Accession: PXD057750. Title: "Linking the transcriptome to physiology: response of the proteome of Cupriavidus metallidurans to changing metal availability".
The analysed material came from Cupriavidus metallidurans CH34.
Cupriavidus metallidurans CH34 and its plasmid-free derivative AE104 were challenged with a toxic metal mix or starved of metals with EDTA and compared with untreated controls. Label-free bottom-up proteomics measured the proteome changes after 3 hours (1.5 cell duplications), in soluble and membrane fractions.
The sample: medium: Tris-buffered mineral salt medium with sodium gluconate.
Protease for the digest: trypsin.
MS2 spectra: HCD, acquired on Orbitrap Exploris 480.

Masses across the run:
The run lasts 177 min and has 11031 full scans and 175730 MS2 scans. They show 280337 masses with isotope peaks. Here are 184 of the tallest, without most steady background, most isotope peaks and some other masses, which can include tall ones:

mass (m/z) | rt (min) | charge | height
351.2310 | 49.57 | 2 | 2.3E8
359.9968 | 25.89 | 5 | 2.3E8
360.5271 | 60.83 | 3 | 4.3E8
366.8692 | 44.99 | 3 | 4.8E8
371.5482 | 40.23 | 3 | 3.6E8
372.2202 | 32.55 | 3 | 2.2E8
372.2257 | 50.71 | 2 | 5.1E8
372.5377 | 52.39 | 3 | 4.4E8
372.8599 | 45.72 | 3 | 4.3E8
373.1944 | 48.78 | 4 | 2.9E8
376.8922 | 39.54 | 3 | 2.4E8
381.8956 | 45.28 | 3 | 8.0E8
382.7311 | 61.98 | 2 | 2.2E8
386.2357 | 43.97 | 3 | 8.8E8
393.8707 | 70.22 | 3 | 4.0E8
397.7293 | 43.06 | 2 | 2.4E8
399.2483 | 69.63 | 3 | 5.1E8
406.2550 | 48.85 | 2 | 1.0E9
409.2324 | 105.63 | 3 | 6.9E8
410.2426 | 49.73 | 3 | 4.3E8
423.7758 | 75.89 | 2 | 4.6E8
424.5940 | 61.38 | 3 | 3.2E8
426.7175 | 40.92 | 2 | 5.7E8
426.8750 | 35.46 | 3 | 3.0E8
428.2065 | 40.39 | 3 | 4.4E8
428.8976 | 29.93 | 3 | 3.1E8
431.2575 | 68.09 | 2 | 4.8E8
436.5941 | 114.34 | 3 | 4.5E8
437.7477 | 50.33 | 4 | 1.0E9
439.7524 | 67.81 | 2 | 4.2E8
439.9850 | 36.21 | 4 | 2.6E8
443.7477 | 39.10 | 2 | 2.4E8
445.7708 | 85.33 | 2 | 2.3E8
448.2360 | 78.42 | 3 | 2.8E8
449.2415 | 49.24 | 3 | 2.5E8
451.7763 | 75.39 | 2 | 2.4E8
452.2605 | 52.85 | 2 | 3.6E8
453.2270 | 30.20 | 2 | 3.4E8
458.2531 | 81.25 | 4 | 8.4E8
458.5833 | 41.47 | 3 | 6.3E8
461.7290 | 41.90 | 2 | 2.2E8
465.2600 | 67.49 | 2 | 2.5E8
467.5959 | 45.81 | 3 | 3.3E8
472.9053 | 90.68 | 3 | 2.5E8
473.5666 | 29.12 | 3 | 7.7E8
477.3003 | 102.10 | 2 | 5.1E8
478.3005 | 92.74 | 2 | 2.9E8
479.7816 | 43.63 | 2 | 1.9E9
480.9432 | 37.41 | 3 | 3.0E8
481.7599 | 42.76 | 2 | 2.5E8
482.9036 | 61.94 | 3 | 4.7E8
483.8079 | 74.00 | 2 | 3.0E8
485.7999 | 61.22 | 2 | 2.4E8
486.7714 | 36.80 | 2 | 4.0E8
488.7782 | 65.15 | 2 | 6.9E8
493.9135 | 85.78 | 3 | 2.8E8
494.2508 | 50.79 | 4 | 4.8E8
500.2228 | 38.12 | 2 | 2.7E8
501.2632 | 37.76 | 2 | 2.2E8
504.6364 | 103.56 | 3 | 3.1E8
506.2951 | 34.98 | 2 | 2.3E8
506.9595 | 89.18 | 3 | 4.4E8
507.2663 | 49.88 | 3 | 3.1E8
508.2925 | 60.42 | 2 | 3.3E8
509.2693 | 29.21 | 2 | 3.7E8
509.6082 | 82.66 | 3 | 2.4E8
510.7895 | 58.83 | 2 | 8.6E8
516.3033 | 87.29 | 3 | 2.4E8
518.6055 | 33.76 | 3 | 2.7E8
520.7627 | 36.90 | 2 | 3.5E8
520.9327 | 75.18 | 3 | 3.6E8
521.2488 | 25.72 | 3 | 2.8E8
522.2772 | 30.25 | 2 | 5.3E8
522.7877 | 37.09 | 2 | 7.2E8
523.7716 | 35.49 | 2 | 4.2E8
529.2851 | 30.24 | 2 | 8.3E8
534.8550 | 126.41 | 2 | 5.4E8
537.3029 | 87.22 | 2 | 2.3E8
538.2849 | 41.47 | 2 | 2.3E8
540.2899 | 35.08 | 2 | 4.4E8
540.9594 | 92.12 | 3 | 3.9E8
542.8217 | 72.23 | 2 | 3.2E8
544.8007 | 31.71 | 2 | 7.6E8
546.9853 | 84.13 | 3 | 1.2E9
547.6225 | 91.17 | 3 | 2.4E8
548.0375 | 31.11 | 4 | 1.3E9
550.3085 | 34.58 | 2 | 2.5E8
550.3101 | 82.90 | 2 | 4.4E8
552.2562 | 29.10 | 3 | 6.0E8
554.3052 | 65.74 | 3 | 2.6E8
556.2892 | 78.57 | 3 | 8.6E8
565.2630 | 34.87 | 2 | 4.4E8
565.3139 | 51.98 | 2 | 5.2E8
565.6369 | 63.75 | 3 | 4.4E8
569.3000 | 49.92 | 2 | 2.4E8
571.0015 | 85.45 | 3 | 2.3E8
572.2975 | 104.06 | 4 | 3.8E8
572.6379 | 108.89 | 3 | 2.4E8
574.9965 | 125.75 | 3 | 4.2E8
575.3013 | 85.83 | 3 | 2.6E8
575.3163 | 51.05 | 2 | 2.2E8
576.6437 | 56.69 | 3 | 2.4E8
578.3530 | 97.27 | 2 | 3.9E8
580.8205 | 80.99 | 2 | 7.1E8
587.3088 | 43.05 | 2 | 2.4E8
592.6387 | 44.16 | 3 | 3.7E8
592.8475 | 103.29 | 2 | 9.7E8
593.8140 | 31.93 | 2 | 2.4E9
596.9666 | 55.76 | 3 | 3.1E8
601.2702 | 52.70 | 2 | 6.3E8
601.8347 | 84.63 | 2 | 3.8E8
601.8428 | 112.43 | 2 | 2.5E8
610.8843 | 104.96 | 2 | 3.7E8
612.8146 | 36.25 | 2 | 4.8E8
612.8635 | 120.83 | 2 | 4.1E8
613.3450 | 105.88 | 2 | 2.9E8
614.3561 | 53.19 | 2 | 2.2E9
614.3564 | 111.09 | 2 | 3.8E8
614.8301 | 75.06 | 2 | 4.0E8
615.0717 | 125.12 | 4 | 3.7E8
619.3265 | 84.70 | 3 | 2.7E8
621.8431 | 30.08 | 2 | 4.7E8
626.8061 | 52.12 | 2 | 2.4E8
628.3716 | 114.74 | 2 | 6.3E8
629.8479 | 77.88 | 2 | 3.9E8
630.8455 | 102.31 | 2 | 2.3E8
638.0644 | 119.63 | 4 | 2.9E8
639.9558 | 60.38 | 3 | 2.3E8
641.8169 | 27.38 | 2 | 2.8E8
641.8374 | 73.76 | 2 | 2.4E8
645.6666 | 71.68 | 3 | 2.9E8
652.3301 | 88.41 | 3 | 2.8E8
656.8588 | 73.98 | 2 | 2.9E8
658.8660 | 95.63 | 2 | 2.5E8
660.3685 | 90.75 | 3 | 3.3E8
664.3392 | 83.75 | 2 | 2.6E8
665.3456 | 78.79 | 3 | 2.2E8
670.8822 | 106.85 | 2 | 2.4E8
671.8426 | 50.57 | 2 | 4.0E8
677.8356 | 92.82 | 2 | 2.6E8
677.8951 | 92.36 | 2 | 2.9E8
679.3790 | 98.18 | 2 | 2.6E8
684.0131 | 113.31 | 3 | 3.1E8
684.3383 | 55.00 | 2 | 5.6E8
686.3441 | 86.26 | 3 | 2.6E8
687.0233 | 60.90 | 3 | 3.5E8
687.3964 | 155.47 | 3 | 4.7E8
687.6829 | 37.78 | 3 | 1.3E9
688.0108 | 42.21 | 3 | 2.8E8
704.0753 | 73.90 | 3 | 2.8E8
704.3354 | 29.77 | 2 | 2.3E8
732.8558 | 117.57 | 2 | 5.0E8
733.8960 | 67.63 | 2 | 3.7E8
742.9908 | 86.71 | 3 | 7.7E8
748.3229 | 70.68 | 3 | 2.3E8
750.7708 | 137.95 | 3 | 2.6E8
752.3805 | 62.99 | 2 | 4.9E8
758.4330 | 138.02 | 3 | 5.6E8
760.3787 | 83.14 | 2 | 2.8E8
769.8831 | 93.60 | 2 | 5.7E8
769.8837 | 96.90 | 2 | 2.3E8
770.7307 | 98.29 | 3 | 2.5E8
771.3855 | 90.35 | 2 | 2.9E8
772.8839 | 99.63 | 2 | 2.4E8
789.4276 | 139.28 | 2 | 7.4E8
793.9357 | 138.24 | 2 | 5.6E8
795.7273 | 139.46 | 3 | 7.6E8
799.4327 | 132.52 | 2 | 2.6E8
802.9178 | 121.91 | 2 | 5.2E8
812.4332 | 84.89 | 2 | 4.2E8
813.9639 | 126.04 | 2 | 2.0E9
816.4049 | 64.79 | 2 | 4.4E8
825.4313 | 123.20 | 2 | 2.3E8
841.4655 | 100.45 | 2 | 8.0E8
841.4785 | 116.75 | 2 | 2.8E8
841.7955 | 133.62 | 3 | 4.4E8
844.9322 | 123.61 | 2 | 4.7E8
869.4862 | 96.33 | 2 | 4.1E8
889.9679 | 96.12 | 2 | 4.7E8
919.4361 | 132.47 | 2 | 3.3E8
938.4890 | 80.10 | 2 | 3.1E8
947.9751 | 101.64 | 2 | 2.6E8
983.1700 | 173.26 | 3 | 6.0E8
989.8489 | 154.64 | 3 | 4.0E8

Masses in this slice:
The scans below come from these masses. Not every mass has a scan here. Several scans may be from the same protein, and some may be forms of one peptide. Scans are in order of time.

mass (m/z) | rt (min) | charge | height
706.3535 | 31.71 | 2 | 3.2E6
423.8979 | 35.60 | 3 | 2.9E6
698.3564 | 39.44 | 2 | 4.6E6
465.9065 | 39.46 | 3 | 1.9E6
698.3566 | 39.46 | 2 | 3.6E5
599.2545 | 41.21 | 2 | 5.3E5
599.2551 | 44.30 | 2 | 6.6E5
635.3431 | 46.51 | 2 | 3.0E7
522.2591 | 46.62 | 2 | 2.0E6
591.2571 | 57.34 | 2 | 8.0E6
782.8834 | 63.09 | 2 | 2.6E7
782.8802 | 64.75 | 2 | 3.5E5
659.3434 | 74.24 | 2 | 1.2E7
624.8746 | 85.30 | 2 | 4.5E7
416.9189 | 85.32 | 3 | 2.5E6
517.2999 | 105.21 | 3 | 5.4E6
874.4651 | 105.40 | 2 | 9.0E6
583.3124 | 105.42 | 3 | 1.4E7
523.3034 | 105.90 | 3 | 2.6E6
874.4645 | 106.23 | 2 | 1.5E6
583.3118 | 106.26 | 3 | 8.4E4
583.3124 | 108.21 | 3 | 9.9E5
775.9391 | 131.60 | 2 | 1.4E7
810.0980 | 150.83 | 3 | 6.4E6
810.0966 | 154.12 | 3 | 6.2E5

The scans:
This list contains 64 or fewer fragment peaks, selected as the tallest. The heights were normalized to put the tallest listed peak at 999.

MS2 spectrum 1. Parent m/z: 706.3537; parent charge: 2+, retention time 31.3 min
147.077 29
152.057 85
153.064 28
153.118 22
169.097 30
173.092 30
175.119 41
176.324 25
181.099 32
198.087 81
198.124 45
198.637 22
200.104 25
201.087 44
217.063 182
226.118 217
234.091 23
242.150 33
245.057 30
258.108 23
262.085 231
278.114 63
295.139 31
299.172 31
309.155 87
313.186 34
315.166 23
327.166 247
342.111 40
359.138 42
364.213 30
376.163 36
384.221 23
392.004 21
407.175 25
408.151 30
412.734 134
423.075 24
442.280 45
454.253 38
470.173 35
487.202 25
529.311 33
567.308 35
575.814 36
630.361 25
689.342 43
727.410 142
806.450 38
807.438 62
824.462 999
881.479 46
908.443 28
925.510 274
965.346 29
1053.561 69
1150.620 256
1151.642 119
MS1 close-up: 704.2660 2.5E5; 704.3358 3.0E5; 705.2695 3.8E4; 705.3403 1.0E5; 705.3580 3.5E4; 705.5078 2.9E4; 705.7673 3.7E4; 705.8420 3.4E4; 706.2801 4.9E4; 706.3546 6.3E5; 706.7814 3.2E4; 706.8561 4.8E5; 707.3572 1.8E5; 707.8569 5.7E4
What each peak is: 175.119 (y1 +R), 442.280 (y4 +PVA), 529.311 (y5 +S), 630.361 (y6 +T), 727.410 (y7 +P), 824.462 (y8 +P), 412.734 (y8 2+), 925.510 (y9 +T), 1053.561 (y10 +Q), 1150.620 (y11 +P), 575.814 (y11 2+), 262.085 (b2 +M[Oxidation]N), 359.138 (b3 +P), 487.202 (b4 +Q), 806.450 (y8-H2O), 807.438 (y8-NH3), 454.253 (y9-H2O 2+), 198.087 (b2-CH4SO), 245.057 (b2-NH3), 295.139 (b3-CH4SO), 342.111 (b3-NH3), 470.173 (b4-NH3), 234.091 (a2), 198.124 (int. PQ-CO), 226.118 (int. PQ), 309.155 (int. PQT-H2O), 327.166 (int. PQT)
Proposed peptides: {"M[Oxidation]NPQTPPTSPVAR": "almost certain"}

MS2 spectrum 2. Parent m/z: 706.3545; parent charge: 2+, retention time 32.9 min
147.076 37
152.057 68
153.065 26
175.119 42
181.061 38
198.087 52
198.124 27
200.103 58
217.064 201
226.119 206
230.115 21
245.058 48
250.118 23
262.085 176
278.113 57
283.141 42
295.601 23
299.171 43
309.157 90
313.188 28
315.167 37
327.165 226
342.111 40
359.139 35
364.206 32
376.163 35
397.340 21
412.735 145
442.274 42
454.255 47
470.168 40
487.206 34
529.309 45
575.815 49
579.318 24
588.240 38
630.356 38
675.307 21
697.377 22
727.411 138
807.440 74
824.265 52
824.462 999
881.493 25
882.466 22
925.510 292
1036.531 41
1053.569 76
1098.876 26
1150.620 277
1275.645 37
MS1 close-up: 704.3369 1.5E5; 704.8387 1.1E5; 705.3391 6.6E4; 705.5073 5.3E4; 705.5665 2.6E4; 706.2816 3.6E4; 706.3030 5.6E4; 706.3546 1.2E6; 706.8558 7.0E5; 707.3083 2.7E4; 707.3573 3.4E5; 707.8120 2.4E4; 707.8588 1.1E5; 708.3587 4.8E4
The same precursor as scan 1, but 2 min later. The peaks in common include that scan's y6, y7, y8, y8 2+, y9, y10, y11 and y11 2+.
What each peak is: 175.119 (y1 +R), 442.274 (y4 +PVA), 529.309 (y5 +S), 630.356 (y6 +T), 727.411 (y7 +P), 364.206 (y7 2+), 824.462 (y8 +P), 412.735 (y8 2+), 925.510 (y9 +T), 1053.569 (y10 +Q), 1150.620 (y11 +P), 575.815 (y11 2+), 262.085 (b2 +M[Oxidation]N), 359.139 (b3 +P), 588.240 (b5 +QT), 807.440 (y8-NH3), 454.255 (y9-H2O 2+), 198.087 (b2-CH4SO), 245.058 (b2-NH3), 342.111 (b3-NH3), 470.168 (b4-NH3), 198.124 (int. PQ-CO), 226.119 (int. PQ), 230.115 (int. QT), 309.157 (int. PQT-H2O), 327.165 (int. PQT), 579.318 (int. PPTSPV)
Proposed peptides: {"M[Oxidation]NPQTPPTSPVAR": "almost certain"}

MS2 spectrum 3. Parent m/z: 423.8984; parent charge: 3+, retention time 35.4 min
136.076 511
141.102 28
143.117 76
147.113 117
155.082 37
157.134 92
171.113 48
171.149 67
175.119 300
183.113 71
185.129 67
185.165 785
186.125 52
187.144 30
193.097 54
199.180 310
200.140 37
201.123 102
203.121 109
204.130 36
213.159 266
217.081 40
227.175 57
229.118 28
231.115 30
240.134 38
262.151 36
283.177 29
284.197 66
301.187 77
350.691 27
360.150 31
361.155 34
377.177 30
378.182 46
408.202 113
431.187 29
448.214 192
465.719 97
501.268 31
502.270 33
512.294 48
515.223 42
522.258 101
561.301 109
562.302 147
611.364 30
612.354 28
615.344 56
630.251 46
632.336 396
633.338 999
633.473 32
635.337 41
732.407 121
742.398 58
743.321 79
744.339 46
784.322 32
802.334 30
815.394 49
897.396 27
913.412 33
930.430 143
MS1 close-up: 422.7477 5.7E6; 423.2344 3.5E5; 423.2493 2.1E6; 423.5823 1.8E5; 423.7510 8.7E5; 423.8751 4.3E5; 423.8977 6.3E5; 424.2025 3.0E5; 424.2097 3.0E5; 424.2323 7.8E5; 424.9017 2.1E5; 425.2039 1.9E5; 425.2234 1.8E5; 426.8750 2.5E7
What each peak is: 175.119 (y1 +R), 262.151 (y2 +S), 522.258 (y9 2+), 227.175 (b2 +LI), 199.180 (a2)
Proposed peptides: {"LIPDEQAQISR": "more likely than not"}
Looks chimeric with: LVALASDR [z=2] - 213.159 (b2), 284.197 (b3), 377.177 (y3), 448.214 (y4), 561.301 (y5), 632.336 (y6)

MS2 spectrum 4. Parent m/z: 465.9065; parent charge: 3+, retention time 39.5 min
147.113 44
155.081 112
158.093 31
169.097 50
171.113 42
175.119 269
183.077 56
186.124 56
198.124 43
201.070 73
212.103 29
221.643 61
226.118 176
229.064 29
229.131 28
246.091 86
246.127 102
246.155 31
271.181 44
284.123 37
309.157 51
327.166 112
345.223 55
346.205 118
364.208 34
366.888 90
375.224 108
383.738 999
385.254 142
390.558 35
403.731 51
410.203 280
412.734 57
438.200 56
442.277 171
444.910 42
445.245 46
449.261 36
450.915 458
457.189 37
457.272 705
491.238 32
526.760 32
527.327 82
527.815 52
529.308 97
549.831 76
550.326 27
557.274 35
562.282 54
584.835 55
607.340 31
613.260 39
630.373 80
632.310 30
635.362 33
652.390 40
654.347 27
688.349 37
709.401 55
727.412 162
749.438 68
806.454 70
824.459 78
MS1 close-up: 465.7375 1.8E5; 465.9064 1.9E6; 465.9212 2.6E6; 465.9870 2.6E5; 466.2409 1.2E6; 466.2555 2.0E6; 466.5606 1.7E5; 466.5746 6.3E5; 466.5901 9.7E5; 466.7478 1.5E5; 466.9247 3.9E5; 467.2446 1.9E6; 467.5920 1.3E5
Relative to scan 1, this peptide measures about 16.00 Da lighter. Recurring here: that scan's y1, y4, y5, y7, y8 and y8 2+. Moved by the same mass: that scan's b2 to 246.091.
What each peak is: 175.119 (y1 +R), 246.155 (y2 +A), 345.223 (y3 +V), 442.277 (y4 +P), 221.643 (y4 2+), 529.308 (y5 +S), 727.412 (y7 +PT), 364.208 (y7 2+), 824.459 (y8 +P), 412.734 (y8 2+), 246.091 (b2 +MN), 158.093 (y1-NH3), 229.131 (y2-NH3), 709.401 (y7-H2O), 806.454 (y8-H2O), 403.731 (y8-H2O 2+), 229.064 (b2-NH3), 309.157 (int. PQT-H2O), 327.166 (int. PQT)
Proposed peptides: {"MNPQTPPTSPVAR": "almost certain"}

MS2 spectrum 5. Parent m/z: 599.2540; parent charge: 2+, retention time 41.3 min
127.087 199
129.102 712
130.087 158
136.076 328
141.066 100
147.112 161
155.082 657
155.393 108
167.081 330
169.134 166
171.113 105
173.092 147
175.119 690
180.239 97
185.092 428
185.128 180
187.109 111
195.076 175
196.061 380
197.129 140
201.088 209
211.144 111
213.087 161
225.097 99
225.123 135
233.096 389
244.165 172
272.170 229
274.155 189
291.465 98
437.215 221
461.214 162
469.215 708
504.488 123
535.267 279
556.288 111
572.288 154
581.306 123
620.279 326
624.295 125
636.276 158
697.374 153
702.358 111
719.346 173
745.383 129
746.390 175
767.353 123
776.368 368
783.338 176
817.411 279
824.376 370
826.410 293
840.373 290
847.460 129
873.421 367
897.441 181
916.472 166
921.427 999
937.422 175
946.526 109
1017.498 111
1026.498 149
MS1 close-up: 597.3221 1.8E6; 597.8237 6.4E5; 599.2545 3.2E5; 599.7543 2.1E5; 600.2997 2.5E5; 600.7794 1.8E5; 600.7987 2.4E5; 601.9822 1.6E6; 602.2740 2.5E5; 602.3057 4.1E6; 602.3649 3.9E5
What each peak is: 175.119 (y1 +R), 636.276 (y5), 783.338 (y6 +F), 840.373 (y7 +G), 937.422 (y8 +P), 469.215 (y8 2+), 719.346 (y6-CH4SO), 776.368 (y7-CH4SO), 873.421 (y8-CH4SO), 437.215 (y8-CH4SO 2+), 233.096 (a2)
Proposed peptides: {"EMPGFGEQM[Oxidation]R": "about even", "EM[Oxidation]PGFGEQMR": "about even"}

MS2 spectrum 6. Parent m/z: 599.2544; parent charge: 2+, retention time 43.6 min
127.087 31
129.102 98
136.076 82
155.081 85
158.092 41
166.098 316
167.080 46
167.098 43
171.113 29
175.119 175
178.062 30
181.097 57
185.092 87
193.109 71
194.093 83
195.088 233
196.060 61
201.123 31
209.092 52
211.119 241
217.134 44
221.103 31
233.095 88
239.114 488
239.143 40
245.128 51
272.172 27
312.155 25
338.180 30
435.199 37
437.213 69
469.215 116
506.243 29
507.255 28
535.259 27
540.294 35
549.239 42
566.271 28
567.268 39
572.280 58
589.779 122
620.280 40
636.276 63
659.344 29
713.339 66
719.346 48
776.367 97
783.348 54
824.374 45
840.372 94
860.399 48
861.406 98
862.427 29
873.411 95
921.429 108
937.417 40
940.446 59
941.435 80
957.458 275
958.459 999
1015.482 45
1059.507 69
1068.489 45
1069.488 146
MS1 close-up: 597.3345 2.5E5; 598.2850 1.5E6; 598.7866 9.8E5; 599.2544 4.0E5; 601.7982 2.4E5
What each peak is: 175.119 (y1 +R), 636.276 (y5), 783.348 (y6 +F), 840.372 (y7 +G), 937.417 (y8 +P), 469.215 (y8 2+), 158.092 (y1-NH3), 572.280 (y5-CH4SO), 719.346 (y6-CH4SO), 776.367 (y7-CH4SO), 437.213 (y8-CH4SO 2+), 233.095 (a2)
Proposed peptides: {"EMPGFGEQM[Oxidation]R": "highly likely"}

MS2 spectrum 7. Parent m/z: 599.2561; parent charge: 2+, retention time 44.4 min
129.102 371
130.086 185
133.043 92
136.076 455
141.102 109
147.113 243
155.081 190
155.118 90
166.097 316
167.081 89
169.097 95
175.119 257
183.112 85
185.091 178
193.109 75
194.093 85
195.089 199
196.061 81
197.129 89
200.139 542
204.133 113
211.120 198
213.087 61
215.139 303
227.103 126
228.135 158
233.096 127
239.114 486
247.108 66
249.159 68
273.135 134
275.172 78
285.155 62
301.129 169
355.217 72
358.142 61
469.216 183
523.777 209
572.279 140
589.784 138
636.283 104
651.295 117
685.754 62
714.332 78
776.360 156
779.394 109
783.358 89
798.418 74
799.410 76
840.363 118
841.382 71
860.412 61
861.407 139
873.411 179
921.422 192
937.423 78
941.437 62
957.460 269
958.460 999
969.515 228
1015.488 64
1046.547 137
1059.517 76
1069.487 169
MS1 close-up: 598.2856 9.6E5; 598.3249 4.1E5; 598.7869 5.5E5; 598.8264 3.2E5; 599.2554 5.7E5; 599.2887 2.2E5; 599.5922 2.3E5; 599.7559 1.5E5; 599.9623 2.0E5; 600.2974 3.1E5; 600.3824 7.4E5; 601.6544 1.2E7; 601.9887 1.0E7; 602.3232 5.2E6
Same precursor as scan 6. Shared peaks include scan 6's y1, y5, y6, y7, y8 and y8 2+.
What each peak is: 175.119 (y1 +R), 636.283 (y5), 783.358 (y6 +F), 840.363 (y7 +G), 937.423 (y8 +P), 469.216 (y8 2+), 358.142 (b3 +EMP), 572.279 (y5-CH4SO), 233.096 (a2)
Proposed peptides: {"EMPGFGEQM[Oxidation]R": "highly likely"}

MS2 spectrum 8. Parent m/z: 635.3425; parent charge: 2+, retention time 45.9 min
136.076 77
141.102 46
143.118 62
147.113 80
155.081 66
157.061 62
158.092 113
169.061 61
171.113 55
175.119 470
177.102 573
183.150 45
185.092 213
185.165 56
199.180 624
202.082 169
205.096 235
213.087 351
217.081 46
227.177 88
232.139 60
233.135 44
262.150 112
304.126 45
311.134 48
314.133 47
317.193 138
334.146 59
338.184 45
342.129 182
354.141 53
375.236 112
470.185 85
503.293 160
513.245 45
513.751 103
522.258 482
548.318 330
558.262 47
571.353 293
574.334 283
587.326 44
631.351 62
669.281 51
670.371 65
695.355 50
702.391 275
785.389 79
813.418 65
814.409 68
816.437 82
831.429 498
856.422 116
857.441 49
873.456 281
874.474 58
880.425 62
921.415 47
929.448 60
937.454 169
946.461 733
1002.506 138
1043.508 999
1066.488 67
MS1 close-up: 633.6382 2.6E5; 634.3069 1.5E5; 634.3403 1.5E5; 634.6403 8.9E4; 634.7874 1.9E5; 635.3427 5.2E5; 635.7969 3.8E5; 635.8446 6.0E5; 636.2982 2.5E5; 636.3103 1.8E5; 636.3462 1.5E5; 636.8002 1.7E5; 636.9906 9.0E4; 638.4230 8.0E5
What each peak is: 175.119 (y1 +R), 262.150 (y2 +S), 375.236 (y3 +I), 503.293 (y4 +Q), 574.334 (y5 +A), 702.391 (y6 +Q), 831.429 (y7 +E), 946.461 (y8 +D), 1043.508 (y9 +P), 522.258 (y9 2+), 227.177 (b2 +LI), 158.092 (y1-NH3), 813.418 (y7-H2O), 814.409 (y7-NH3), 513.245 (y9-H2O 2+), 513.751 (y9-NH3 2+), 199.180 (a2), 185.092 (int. PD-CO), 213.087 (int. PD), 342.129 (int. PDE), 470.185 (int. PDEQ), 669.281 (int. PDEQAQ)
Proposed peptides: {"LIPDEQAQISR": "almost certain"}

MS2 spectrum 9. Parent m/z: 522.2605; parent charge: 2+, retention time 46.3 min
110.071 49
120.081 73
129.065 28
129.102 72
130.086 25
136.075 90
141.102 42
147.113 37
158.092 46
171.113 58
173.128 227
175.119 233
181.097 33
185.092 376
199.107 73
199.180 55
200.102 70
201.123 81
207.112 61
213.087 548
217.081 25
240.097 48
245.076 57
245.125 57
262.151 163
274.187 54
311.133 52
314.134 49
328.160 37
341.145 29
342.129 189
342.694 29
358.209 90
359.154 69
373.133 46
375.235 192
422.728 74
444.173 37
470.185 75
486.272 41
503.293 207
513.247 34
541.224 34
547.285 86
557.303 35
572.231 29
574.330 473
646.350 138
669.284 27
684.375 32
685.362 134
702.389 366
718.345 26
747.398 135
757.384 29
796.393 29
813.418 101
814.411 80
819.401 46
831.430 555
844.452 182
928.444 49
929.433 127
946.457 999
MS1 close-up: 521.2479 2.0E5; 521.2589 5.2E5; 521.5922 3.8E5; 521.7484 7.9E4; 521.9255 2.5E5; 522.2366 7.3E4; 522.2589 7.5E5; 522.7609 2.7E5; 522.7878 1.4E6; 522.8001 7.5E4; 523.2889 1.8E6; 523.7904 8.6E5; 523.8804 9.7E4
Against scan 8, the neutral mass is about 226.16 Da lighter. Recurring here: that scan's y1, y2, y3, y4, y5, y6, y7 and y8.
What each peak is: 175.119 (y1 +R), 262.151 (y2 +S), 375.235 (y3 +I), 503.293 (y4 +Q), 574.330 (y5 +A), 702.389 (y6 +Q), 831.430 (y7 +E), 946.457 (y8 +D), 213.087 (b2 +PD), 342.129 (b3 +E), 470.185 (b4 +Q), 541.224 (b5 +A), 669.284 (b6 +Q), 158.092 (y1-NH3), 245.125 (y2-NH3), 358.209 (y3-NH3), 557.303 (y5-NH3), 684.375 (y6-H2O), 685.362 (y6-NH3), 342.694 (y6-H2O 2+), 813.418 (y7-H2O), 814.411 (y7-NH3), 928.444 (y8-H2O), 929.433 (y8-NH3), 185.092 (a2), 314.134 (a3), 173.128 (int. IS-CO), 200.102 (int. QA), 201.123 (int. IS), 217.081 (int. DE-CO), 245.076 (int. DE), 328.160 (int. QAQ), 373.133 (int. DEQ), 444.173 (int. DEQA)
Proposed peptides: {"PDEQAQISR": "almost certain"}

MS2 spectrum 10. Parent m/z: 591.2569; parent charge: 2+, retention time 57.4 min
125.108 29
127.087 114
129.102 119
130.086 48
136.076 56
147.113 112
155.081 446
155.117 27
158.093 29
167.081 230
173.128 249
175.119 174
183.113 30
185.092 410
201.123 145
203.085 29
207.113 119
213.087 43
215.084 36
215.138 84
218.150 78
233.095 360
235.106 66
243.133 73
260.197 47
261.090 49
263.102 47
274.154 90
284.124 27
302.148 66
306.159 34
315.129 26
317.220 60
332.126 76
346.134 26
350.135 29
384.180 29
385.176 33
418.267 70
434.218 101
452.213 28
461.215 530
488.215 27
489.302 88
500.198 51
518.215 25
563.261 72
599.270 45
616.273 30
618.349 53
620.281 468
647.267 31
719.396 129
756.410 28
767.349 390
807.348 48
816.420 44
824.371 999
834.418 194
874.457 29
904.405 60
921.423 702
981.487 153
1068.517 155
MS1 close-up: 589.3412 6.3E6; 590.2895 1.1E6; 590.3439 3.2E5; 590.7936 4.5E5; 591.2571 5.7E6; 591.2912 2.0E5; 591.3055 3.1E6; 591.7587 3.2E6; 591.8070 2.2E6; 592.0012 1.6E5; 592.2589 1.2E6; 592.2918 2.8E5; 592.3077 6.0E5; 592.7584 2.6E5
Relative to scan 6, this peptide measures about 16.00 Da lighter. The peaks in common include scan 6's y1. Moved by the same mass, divided by the ion's charge: scan 6's y5 to 620.281, y6 to 767.349, y7 to 824.371, y8 to 921.423, y8 2+ to 461.215.
What each peak is: 175.119 (y1 +R), 306.159 (y2 +M), 434.218 (y3 +Q), 563.261 (y4 +E), 620.281 (y5 +G), 767.349 (y6 +F), 384.180 (y6 2+), 824.371 (y7 +G), 921.423 (y8 +P), 461.215 (y8 2+), 261.090 (b2 +EM), 158.093 (y1-NH3), 807.348 (y7-NH3), 904.405 (y8-NH3), 452.213 (y8-H2O 2+), 233.095 (a2), 127.087 (int. PG-CO), 155.081 (int. PG), 302.148 (int. PGF), 315.129 (int. GEQ), 488.215 (int. PGFGE), 616.273 (int. PGFGEQ)
Proposed peptides: {"EMPGFGEQMR": "almost certain"}
Looks chimeric with: LSFDTEATVAK [z=2] - 147.113 (y1), 201.123 (b2), 218.150 (y2), 317.220 (y3), 418.267 (y4), 489.302 (y5), 618.349 (y6), 719.396 (y7), 834.418 (y8), 981.487 (y9), 1068.517 (y10)

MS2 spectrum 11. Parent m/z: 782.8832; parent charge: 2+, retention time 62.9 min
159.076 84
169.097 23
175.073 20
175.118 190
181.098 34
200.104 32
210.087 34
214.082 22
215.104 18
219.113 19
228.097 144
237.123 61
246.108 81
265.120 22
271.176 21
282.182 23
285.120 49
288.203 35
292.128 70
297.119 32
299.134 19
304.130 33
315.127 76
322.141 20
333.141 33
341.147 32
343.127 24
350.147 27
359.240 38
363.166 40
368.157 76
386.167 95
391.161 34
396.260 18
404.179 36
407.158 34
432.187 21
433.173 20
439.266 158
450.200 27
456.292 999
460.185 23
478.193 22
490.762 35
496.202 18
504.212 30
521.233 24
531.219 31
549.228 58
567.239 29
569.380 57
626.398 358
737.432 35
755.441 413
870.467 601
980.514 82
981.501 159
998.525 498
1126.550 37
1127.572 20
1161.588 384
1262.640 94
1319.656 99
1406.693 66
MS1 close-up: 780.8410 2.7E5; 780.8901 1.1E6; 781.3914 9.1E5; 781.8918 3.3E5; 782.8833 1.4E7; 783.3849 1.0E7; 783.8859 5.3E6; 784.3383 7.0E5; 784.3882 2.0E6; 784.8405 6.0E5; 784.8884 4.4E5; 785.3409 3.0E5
What each peak is: 175.118 (y1 +R), 288.203 (y2 +L), 359.240 (y3 +A), 456.292 (y4 +P), 569.380 (y5 +I), 626.398 (y6 +G), 755.441 (y7 +E), 870.467 (y8 +D), 998.525 (y9 +Q), 1161.588 (y10 +Y), 1262.640 (y11 +T), 1319.656 (y12 +G), 1406.693 (y13 +S), 159.076 (b2 +AS), 246.108 (b3 +S), 404.179 (b5 +GT), 567.239 (b6 +Y), 271.176 (y2-NH3), 439.266 (y4-NH3), 737.432 (y7-H2O), 980.514 (y9-H2O), 981.501 (y9-NH3), 490.762 (y9-H2O 2+), 228.097 (b3-H2O), 285.120 (b4-H2O), 386.167 (b5-H2O), 549.228 (b6-H2O), 169.097 (int. PA), 175.073 (int. SS), 237.123 (int. TY-CO), 265.120 (int. TY), 282.182 (int. IPA), 292.128 (int. YQ), 304.130 (int. GTY-H2O), 322.141 (int. GTY), 333.141 (int. SSGT), 407.158 (int. YQD), 450.200 (int. GTYQ)
Proposed peptides: {"ASSGTYQDEGIPALR": "almost certain"}

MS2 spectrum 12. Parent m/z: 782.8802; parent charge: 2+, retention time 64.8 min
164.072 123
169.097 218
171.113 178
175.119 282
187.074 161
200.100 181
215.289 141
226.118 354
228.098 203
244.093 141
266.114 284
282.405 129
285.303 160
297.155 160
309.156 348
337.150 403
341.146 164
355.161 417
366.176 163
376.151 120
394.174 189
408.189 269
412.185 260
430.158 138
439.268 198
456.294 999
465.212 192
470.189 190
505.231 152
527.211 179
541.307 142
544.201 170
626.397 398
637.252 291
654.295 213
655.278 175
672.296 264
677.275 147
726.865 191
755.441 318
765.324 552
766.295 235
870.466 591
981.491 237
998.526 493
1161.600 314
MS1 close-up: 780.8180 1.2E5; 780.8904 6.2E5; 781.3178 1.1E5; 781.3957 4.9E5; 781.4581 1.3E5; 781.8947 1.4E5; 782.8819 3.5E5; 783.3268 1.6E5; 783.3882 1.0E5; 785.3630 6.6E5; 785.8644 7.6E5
Same precursor as scan 11, but 2 min later. The peaks in common include that scan's y1, y4, y6, y7, y8, y9 and y10.
What each peak is: 175.119 (y1 +R), 456.294 (y4 +PAL), 626.397 (y6 +GI), 755.441 (y7 +E), 870.466 (y8 +D), 998.526 (y9 +Q), 1161.600 (y10 +Y), 439.268 (y4-NH3), 981.491 (y9-NH3), 228.098 (b3-H2O), 430.158 (int. QDEG)
Proposed peptides: {"ASSGTYQDEGIPALR": "almost certain"}

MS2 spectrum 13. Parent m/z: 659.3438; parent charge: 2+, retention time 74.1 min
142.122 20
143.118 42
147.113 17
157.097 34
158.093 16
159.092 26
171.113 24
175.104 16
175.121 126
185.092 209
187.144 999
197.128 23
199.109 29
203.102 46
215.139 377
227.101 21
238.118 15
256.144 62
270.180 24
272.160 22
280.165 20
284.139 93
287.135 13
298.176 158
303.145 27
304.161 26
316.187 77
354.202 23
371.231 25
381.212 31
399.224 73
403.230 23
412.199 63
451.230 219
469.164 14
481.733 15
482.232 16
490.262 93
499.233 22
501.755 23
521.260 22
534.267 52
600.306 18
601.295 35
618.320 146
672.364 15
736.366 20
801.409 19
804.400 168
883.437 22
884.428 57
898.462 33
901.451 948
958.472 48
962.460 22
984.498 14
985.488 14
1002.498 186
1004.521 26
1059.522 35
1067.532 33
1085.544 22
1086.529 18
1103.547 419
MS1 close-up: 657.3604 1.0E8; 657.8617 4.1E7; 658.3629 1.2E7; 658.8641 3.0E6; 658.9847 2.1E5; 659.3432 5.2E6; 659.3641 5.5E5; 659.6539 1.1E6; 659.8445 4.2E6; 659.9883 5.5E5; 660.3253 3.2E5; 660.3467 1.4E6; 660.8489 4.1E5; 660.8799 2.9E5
What each peak is: 175.121 (y1 +R), 304.161 (y2 +E), 403.230 (y3 +V), 490.262 (y4 +S), 618.320 (y5 +Q), 804.400 (y6 +W), 901.451 (y7 +P), 451.230 (y7 2+), 1002.498 (y8 +T), 501.755 (y8 2+), 1103.547 (y9 +T), 215.139 (b2 +TL), 316.187 (b3 +T), 158.093 (y1-NH3), 287.135 (y2-NH3), 600.306 (y5-H2O), 601.295 (y5-NH3), 883.437 (y7-H2O), 884.428 (y7-NH3), 984.498 (y8-H2O), 1085.544 (y9-H2O), 1086.529 (y9-NH3), 197.128 (b2-H2O), 298.176 (b3-H2O), 399.224 (b4-H2O), 187.144 (a2), 171.113 (int. TP-CO), 185.092 (int. TT-H2O), 199.109 (int. TP), 203.102 (int. TT), 256.144 (int. PW-CO), 284.139 (int. PW), 412.199 (int. PWQ), 499.233 (int. PWQS), 159.092 (Imm-W)
Proposed peptides: {"TLTTPWQSVER": "almost certain"}

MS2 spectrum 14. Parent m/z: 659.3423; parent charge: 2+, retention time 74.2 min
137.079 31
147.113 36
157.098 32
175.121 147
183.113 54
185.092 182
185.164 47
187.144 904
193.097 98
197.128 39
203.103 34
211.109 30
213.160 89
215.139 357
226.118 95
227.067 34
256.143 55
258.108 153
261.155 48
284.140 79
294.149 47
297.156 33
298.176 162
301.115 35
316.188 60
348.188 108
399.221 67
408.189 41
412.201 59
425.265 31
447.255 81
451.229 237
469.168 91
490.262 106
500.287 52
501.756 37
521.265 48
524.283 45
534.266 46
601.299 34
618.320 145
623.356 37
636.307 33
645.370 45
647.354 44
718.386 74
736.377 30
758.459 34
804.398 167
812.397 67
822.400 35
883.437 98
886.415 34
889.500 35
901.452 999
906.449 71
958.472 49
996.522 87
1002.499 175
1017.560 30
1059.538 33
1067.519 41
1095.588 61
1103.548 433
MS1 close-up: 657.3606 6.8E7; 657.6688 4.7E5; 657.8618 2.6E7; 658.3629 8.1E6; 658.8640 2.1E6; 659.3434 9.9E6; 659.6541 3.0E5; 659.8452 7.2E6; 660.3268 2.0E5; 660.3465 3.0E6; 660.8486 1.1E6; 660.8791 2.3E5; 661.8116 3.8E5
The same precursor as scan 13 and at about the same time. The peaks in common include scan 13's y4, y5, y6, y7, y7 2+, y8, y8 2+ and y9.
What each peak is: 175.121 (y1 +R), 490.262 (y4 +SVE), 618.320 (y5 +Q), 804.398 (y6 +W), 901.452 (y7 +P), 451.229 (y7 2+), 1002.499 (y8 +T), 501.756 (y8 2+), 1103.548 (y9 +T), 215.139 (b2 +TL), 316.188 (b3 +T), 601.299 (y5-NH3), 883.437 (y7-H2O), 197.128 (b2-H2O), 298.176 (b3-H2O), 399.221 (b4-H2O), 996.522 (b9-H2O), 187.144 (a2), 185.092 (int. TT-H2O), 203.103 (int. TT), 256.143 (int. PW-CO), 284.140 (int. PW), 412.201 (int. PWQ)
Proposed peptides: {"TLTTPWQSVER": "almost certain"}
Looks chimeric with: AGEVPQAGAVVLAGTNDHLR [z=3] - 258.108 (b3), 425.265 (y3), 812.397 (y7), 1095.588 (y10)

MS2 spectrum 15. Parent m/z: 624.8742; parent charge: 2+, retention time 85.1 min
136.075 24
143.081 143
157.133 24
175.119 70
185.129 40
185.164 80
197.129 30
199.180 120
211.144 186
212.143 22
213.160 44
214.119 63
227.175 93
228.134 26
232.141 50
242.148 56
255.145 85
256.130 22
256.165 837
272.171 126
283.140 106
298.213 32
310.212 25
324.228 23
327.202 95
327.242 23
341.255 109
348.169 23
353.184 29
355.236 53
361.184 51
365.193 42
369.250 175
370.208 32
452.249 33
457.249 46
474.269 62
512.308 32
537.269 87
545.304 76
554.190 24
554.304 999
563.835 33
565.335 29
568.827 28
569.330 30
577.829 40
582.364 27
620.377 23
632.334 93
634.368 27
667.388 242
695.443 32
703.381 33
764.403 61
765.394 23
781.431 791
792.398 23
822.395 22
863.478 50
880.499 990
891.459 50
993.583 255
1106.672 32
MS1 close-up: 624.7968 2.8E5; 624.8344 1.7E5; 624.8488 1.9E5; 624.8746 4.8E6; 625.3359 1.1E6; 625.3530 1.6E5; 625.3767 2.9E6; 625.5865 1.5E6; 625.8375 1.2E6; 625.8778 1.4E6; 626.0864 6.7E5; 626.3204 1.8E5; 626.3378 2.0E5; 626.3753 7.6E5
What each peak is: 175.119 (y1 +R), 272.171 (y2 +P), 457.249 (y4 +GQ), 554.304 (y5 +P), 667.388 (y6 +L), 781.431 (y7 +N), 880.499 (y8 +V), 993.583 (y9 +I), 1106.672 (y10 +L), 143.081 (b2 +AA), 256.165 (b3 +L), 369.250 (b4 +I), 582.364 (b6 +VN), 695.443 (b7 +L), 255.145 (y2-NH3), 764.403 (y7-NH3), 863.478 (y8-NH3), 565.335 (b6-NH3), 341.255 (a4), 157.133 (int. AL-CO), 185.129 (int. AL), 185.164 (int. IV-CO), 199.180 (int. LI-CO), 211.144 (int. LP), 213.160 (int. IV), 214.119 (int. VN), 227.175 (int. LI), 228.134 (int. NL), 283.140 (int. PGQ), 298.213 (int. ALI), 327.202 (int. IVN)
Proposed peptides: {"AALIVNLPGQPR": "almost certain"}
Looks chimeric with: RIEIGKENTIIIDGAGDASAIEGR [z=4] - 232.141 (y2), 361.184 (y3), 474.269 (y4), 545.304 (y5), 632.334 (y6)

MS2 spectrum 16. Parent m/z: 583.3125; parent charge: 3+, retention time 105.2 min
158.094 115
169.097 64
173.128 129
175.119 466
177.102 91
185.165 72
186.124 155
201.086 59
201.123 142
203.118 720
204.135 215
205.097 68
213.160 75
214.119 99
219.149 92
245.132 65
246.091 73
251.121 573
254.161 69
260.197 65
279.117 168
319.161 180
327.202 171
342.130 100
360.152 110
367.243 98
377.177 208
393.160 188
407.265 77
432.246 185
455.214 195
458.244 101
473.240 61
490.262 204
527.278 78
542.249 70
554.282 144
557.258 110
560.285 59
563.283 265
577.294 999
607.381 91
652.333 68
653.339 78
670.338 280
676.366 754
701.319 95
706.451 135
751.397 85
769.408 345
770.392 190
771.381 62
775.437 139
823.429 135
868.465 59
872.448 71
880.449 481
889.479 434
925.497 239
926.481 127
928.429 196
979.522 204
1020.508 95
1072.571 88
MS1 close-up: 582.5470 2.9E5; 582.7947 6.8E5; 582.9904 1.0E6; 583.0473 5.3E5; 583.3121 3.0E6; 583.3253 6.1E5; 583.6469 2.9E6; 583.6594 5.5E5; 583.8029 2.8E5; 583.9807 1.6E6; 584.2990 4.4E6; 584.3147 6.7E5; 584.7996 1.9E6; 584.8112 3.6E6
What each peak is: 175.119 (y1 +R), 377.177 (y3 +SD), 490.262 (y4 +I), 577.294 (y5 +S), 676.366 (y6 +V), 823.429 (y7 +F), 880.449 (y8 +G), 979.522 (y9 +V), 557.258 (b5), 670.338 (b6 +L), 769.408 (b7 +V), 925.497 (b9 +VG), 1072.571 (b10 +F), 158.094 (y1-NH3), 360.152 (y3-NH3), 473.240 (y4-NH3), 652.333 (b6-H2O), 751.397 (b7-H2O), 173.128 (int. SI-CO), 177.102 (int. GF-CO), 185.165 (int. LV-CO), 201.123 (int. SI), 205.097 (int. GF), 213.160 (int. LV), 342.130 (int. PDE), 455.214 (int. PDEL), 554.282 (int. PDELV)
Proposed peptides: {"KSPDELVVGFVSISDR": "almost certain"}
Looks chimeric with: RPLC[Carbamidomethyl]QDTGIVTVFLK [z=3] - 254.161 (b2), 260.197 (y2), 367.243 (b3), 407.265 (y3), 527.278 (b4), 607.381 (y5), 706.451 (y6), 928.429 (b8)

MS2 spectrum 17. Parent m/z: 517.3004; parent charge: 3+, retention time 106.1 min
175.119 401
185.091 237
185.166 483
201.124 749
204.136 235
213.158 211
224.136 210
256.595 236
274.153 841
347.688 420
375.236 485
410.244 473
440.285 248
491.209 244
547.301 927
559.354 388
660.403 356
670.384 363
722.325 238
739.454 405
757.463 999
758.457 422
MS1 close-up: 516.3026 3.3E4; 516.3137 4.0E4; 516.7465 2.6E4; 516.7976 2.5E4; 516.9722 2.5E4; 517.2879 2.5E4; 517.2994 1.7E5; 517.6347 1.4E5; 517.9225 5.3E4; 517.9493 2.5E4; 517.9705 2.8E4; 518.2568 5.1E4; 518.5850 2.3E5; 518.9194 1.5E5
What each peak is: 175.119 (y1 +R), 375.236 (y3 +LS), 559.354 (y5 +AI), 660.403 (y6 +T), 757.463 (y7 +P), 410.244 (b4), 547.301 (b5 +H), 274.153 (b5 2+), 347.688 (b6 2+ +F), 739.454 (y7-H2O), 201.124 (int. LS)
Proposed peptides: {"QVS[Dehydrated]LHFVPTAILSR": "more likely than not"}

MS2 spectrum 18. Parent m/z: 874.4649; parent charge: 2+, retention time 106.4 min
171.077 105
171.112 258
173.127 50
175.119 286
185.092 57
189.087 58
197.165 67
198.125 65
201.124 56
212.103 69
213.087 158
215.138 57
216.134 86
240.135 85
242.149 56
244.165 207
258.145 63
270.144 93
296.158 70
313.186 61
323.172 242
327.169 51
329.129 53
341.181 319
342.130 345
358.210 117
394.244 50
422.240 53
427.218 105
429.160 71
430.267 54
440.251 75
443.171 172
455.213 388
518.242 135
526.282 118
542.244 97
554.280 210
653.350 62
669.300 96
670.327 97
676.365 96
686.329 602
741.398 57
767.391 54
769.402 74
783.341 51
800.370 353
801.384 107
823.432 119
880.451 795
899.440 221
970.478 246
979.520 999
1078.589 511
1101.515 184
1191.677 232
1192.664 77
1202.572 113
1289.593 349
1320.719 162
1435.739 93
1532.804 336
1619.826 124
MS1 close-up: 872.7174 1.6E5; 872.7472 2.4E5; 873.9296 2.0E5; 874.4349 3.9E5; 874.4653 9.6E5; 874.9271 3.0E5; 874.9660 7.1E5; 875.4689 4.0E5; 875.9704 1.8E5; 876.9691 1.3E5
The same neutral mass as scan 16, at another charge. Recurring here: that scan's b7, y1, y6, y7, y8 and y9.
What each peak is: 175.119 (y1 +R), 676.365 (y6), 823.432 (y7 +F), 880.451 (y8 +G), 979.520 (y9 +V), 1078.589 (y10 +V), 1191.677 (y11 +L), 1320.719 (y12 +E), 1435.739 (y13 +D), 1532.804 (y14 +P), 1619.826 (y15 +S), 216.134 (b2 +KS), 313.186 (b3 +P), 769.402 (b7), 198.125 (b2-H2O), 296.158 (b3-NH3), 342.130 (int. PDE), 429.160 (int. SPDE), 455.213 (int. PDEL), 554.280 (int. PDELV), 653.350 (int. PDELVV)
Proposed peptides: {"KSPDELVVGFVSISDR": "almost certain"}

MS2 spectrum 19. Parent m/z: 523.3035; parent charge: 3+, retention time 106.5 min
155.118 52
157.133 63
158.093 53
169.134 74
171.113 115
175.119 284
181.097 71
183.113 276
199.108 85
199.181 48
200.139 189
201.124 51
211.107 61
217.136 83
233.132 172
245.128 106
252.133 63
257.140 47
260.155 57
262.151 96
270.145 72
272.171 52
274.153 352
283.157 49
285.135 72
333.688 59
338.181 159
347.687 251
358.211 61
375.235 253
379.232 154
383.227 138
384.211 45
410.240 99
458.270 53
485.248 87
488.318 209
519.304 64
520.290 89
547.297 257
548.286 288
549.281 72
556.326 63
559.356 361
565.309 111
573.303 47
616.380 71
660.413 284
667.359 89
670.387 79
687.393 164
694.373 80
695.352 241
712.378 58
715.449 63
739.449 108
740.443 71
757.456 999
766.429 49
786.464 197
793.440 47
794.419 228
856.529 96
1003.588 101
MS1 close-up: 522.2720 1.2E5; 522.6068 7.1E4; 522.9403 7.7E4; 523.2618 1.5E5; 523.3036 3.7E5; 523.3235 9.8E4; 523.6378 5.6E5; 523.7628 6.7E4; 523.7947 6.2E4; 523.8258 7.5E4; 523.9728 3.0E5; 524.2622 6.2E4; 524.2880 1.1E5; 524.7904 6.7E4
What each peak is: 175.119 (y1 +R), 262.151 (y2 +S), 375.235 (y3 +L), 488.318 (y4 +I), 559.356 (y5 +A), 757.456 (y7 +PT), 379.232 (y7 2+), 856.529 (y8 +V), 1003.588 (y9 +F), 565.309 (b5), 283.157 (b5 2+), 712.378 (b6 +F), 158.093 (y1-NH3), 245.128 (y2-NH3), 358.211 (y3-NH3), 739.449 (y7-H2O), 211.107 (b2-NH3), 410.240 (b4-H2O), 547.297 (b5-H2O), 548.286 (b5-NH3), 274.153 (b5-H2O 2+), 694.373 (b6-H2O), 695.352 (b6-NH3), 347.687 (b6-H2O 2+), 793.440 (b7-H2O), 794.419 (b7-NH3), 200.139 (a2), 171.113 (int. PT-CO), 181.097 (int. PT-H2O), 183.113 (int. SL-H2O), 199.108 (int. PT), 201.124 (int. SL), 252.133 (int. PTA-H2O), 257.140 (int. HF-CO), 270.145 (int. PTA), 285.135 (int. HF), 338.181 (int. SLH), 383.227 (int. PTAI), 485.248 (int. SLHF)
Proposed peptides: {"QVSLHFVPTAILSR": "almost certain"}

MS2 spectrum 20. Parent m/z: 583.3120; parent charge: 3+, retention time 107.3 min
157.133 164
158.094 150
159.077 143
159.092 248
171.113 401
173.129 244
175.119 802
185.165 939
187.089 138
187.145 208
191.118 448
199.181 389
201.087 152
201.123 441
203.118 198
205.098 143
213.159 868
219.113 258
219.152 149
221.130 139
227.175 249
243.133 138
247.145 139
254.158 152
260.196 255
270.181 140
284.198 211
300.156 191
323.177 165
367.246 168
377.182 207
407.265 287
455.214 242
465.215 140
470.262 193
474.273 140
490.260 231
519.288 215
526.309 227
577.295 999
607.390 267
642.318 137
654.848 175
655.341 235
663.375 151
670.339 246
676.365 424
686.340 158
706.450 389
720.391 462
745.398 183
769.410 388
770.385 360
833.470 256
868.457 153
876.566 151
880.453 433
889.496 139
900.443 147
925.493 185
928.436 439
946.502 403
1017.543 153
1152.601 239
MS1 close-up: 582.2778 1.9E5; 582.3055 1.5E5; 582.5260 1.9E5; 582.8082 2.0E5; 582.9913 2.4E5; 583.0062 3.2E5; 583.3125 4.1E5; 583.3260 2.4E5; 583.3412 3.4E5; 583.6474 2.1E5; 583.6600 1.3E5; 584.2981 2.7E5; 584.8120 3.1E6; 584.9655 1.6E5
Same neutral mass as scan 18, in a different charge state. The peaks in common include that scan's b7, y1, y6 and y8.
What each peak is: 175.119 (y1 +R), 377.182 (y3 +SD), 490.260 (y4 +I), 577.295 (y5 +S), 676.365 (y6 +V), 880.453 (y8 +GF), 670.339 (b6), 769.410 (b7 +V), 925.493 (b9 +VG), 158.094 (y1-NH3), 455.214 (int. PDEL)
Proposed peptides: {"KSPDELVVGFVSISDR": "almost certain"}
Looks chimeric with: RPLC[Carbamidomethyl]QDTGIVTVFLK [z=3] - 260.196 (y2), 367.246 (b3), 407.265 (y3), 706.450 (y6), 928.436 (b8)

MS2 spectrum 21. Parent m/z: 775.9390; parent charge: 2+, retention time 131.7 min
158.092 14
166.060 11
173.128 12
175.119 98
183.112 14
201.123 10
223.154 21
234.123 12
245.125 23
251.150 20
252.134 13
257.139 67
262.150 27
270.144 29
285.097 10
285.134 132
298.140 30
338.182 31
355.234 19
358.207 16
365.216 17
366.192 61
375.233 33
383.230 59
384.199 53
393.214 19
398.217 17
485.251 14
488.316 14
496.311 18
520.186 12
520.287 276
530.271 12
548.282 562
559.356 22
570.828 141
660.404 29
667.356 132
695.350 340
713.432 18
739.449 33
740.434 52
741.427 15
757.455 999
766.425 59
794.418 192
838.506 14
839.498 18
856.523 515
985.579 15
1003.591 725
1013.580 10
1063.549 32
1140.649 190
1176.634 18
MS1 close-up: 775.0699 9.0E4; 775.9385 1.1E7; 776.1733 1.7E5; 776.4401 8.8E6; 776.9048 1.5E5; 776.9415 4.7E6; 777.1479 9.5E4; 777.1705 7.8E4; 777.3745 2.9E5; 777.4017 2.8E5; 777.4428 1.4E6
Against scan 19, the neutral mass is about 17.03 Da lighter. The peaks in common include that scan's y1, y2, y3, y4, y5, y7, y8 and y9. Moved by the same mass: that scan's b5 to 548.282, b6 to 695.350.
What each peak is: 175.119 (y1 +R), 262.150 (y2 +S), 375.233 (y3 +L), 488.316 (y4 +I), 559.356 (y5 +A), 660.404 (y6 +T), 757.455 (y7 +P), 856.523 (y8 +V), 1003.591 (y9 +F), 1140.649 (y10 +H), 570.828 (y10 2+), 298.140 (b3 +[Gln->pyro-Glu]-QVS), 548.282 (b5 +LH), 695.350 (b6 +F), 794.418 (b7 +V), 1063.549 (b10 +PTA), 1176.634 (b11 +I), 158.092 (y1-NH3), 245.125 (y2-NH3), 358.207 (y3-NH3), 739.449 (y7-H2O), 740.434 (y7-NH3), 838.506 (y8-H2O), 839.498 (y8-NH3), 985.579 (y9-H2O), 393.214 (b4-H2O), 530.271 (b5-H2O), 183.112 (a2), 270.144 (a3), 520.287 (a5), 667.356 (a6), 766.425 (a7), 173.128 (int. SL-CO), 201.123 (int. SL), 223.154 (int. LH-CO), 251.150 (int. LH), 257.139 (int. HF-CO), 285.134 (int. HF), 338.182 (int. SLH), 383.230 (int. PTAI), 384.199 (int. HFV), 398.217 (int. LHF), 485.251 (int. SLHF), 496.311 (int. PTAIL)
Proposed peptides: {"[Gln->pyro-Glu]-QVSLHFVPTAILSR": "almost certain"}

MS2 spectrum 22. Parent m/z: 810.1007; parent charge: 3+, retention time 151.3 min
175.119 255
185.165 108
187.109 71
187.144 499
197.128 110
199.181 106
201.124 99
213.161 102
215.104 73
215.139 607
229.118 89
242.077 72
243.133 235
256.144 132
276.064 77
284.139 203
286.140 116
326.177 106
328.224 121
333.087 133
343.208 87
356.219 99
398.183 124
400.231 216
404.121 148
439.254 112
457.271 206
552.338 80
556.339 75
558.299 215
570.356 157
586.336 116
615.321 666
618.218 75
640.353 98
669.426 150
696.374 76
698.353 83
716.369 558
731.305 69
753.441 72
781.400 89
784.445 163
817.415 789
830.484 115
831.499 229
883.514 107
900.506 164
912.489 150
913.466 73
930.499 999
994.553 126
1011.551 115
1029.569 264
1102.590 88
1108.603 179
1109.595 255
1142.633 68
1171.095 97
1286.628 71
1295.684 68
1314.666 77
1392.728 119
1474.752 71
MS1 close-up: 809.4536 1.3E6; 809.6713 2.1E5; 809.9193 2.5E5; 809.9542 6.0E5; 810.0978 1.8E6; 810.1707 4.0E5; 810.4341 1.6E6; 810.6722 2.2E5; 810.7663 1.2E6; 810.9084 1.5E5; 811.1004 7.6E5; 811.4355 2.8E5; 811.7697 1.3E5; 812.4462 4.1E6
What each peak is: 175.119 (y1 +R), 343.208 (y3 +PA), 400.231 (y4 +G), 558.299 (y6 +GT), 615.321 (y7 +G), 716.369 (y8 +T), 817.415 (y9 +T), 930.499 (y10 +L), 1029.569 (y11 +V), 215.139 (b2 +TL), 328.224 (b3 +I), 457.271 (b4 +E), 570.356 (b5 +L), 669.426 (b6 +V), 784.445 (b7 +D), 883.514 (b8 +V), 1286.628 (b12), 698.353 (y8-H2O), 912.489 (y10-H2O), 913.466 (y10-NH3), 1011.551 (y11-H2O), 197.128 (b2-H2O), 439.254 (b4-H2O), 552.338 (b5-H2O), 187.144 (a2), 185.165 (int. LV-CO), 187.109 (int. VD-CO), 201.124 (int. DL-CO), 213.161 (int. LV), 215.104 (int. VD), 229.118 (int. DL), 243.133 (int. IE), 276.064 (int. C[Carbamidomethyl]D), 286.140 (int. DVA), 333.087 (int. GC[Carbamidomethyl]D), 356.219 (int. LIE), 404.121 (int. AGC[Carbamidomethyl]D)
Proposed peptides: {"TLIELVDVAGC[Carbamidomethyl]DLVLTTGGTGPAR": "highly likely"}

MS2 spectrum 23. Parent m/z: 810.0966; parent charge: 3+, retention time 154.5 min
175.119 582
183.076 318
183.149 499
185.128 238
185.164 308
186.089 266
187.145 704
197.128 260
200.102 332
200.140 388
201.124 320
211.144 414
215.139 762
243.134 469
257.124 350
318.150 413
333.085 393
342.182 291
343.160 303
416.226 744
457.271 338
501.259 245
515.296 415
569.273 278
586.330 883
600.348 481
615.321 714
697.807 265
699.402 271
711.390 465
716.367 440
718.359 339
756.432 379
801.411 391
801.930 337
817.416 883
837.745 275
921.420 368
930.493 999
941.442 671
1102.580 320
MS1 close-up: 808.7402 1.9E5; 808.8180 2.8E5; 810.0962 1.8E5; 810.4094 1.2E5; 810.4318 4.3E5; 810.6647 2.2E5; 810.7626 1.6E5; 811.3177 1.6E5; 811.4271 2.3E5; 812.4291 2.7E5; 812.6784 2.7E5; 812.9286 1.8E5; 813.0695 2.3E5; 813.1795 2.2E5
Same precursor as scan 22, but 3 min later. The peaks in common include scan 22's b2, b4, y1, y7, y8, y9 and y10.
What each peak is: 175.119 (y1 +R), 615.321 (y7), 716.367 (y8 +T), 817.416 (y9 +T), 930.493 (y10 +L), 515.296 (y11 2+ +V), 215.139 (b2 +TL), 457.271 (b4 +IE), 197.128 (b2-H2O), 187.145 (a2), 333.085 (int. GC[Carbamidomethyl]D), 343.160 (int. DVAG)
Proposed peptides: {"TLIELVDVAGC[Carbamidomethyl]DLVLTTGGTGPAR": "highly likely"}

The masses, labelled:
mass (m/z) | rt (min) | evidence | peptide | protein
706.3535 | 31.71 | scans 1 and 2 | M[Oxidation]NPQTPPTSPVAR | mogA
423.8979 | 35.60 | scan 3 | LIPDEQAQISR (uncertain) | mogA, if the peptide is right
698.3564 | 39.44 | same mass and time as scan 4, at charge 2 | MNPQTPPTSPVAR | mogA
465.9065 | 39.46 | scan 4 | MNPQTPPTSPVAR | mogA
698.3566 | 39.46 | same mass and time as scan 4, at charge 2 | MNPQTPPTSPVAR | mogA
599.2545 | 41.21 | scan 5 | EMPGFGEQM[Oxidation]R (site uncertain) | mogA
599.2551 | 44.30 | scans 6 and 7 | EMPGFGEQM[Oxidation]R | mogA
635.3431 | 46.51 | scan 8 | LIPDEQAQISR | mogA
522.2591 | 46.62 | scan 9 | PDEQAQISR | mogA
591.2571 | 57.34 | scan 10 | EMPGFGEQMR | mogA
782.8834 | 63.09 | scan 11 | ASSGTYQDEGIPALR | mogA
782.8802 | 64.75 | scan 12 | ASSGTYQDEGIPALR | mogA
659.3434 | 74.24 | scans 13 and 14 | TLTTPWQSVER | mogA
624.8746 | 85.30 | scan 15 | AALIVNLPGQPR | mogA
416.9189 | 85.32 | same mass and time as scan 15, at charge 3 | AALIVNLPGQPR | mogA
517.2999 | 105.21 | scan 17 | QVS[Dehydrated]LHFVPTAILSR (uncertain) | mogA, if the peptide is right
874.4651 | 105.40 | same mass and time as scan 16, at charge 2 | KSPDELVVGFVSISDR | mogA
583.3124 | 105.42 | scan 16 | KSPDELVVGFVSISDR | mogA
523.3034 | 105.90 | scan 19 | QVSLHFVPTAILSR | mogA
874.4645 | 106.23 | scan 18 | KSPDELVVGFVSISDR | mogA
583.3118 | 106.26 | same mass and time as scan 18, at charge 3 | KSPDELVVGFVSISDR | mogA
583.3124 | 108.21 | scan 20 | KSPDELVVGFVSISDR | mogA
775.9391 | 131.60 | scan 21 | [Gln->pyro-Glu]-QVSLHFVPTAILSR | mogA
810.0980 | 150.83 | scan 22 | TLIELVDVAGC[Carbamidomethyl]DLVLTTGGTGPAR | mogA
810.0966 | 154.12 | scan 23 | TLIELVDVAGC[Carbamidomethyl]DLVLTTGGTGPAR | mogA

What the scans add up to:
- Scans 1, 2, 4, 5, 6, 7, 8, 9, 10, 11, 12, 13, 14, 15, 16, 18, 19, 20, 21, 22 and 23: 10 peptides of Molybdopterin adenylyltransferase (mogA, Q1LK77). These scans cover residues 1-44, 50-95, 110-133 and 145-156 of its 216 residues. Scans 3 and 17 may belong here too.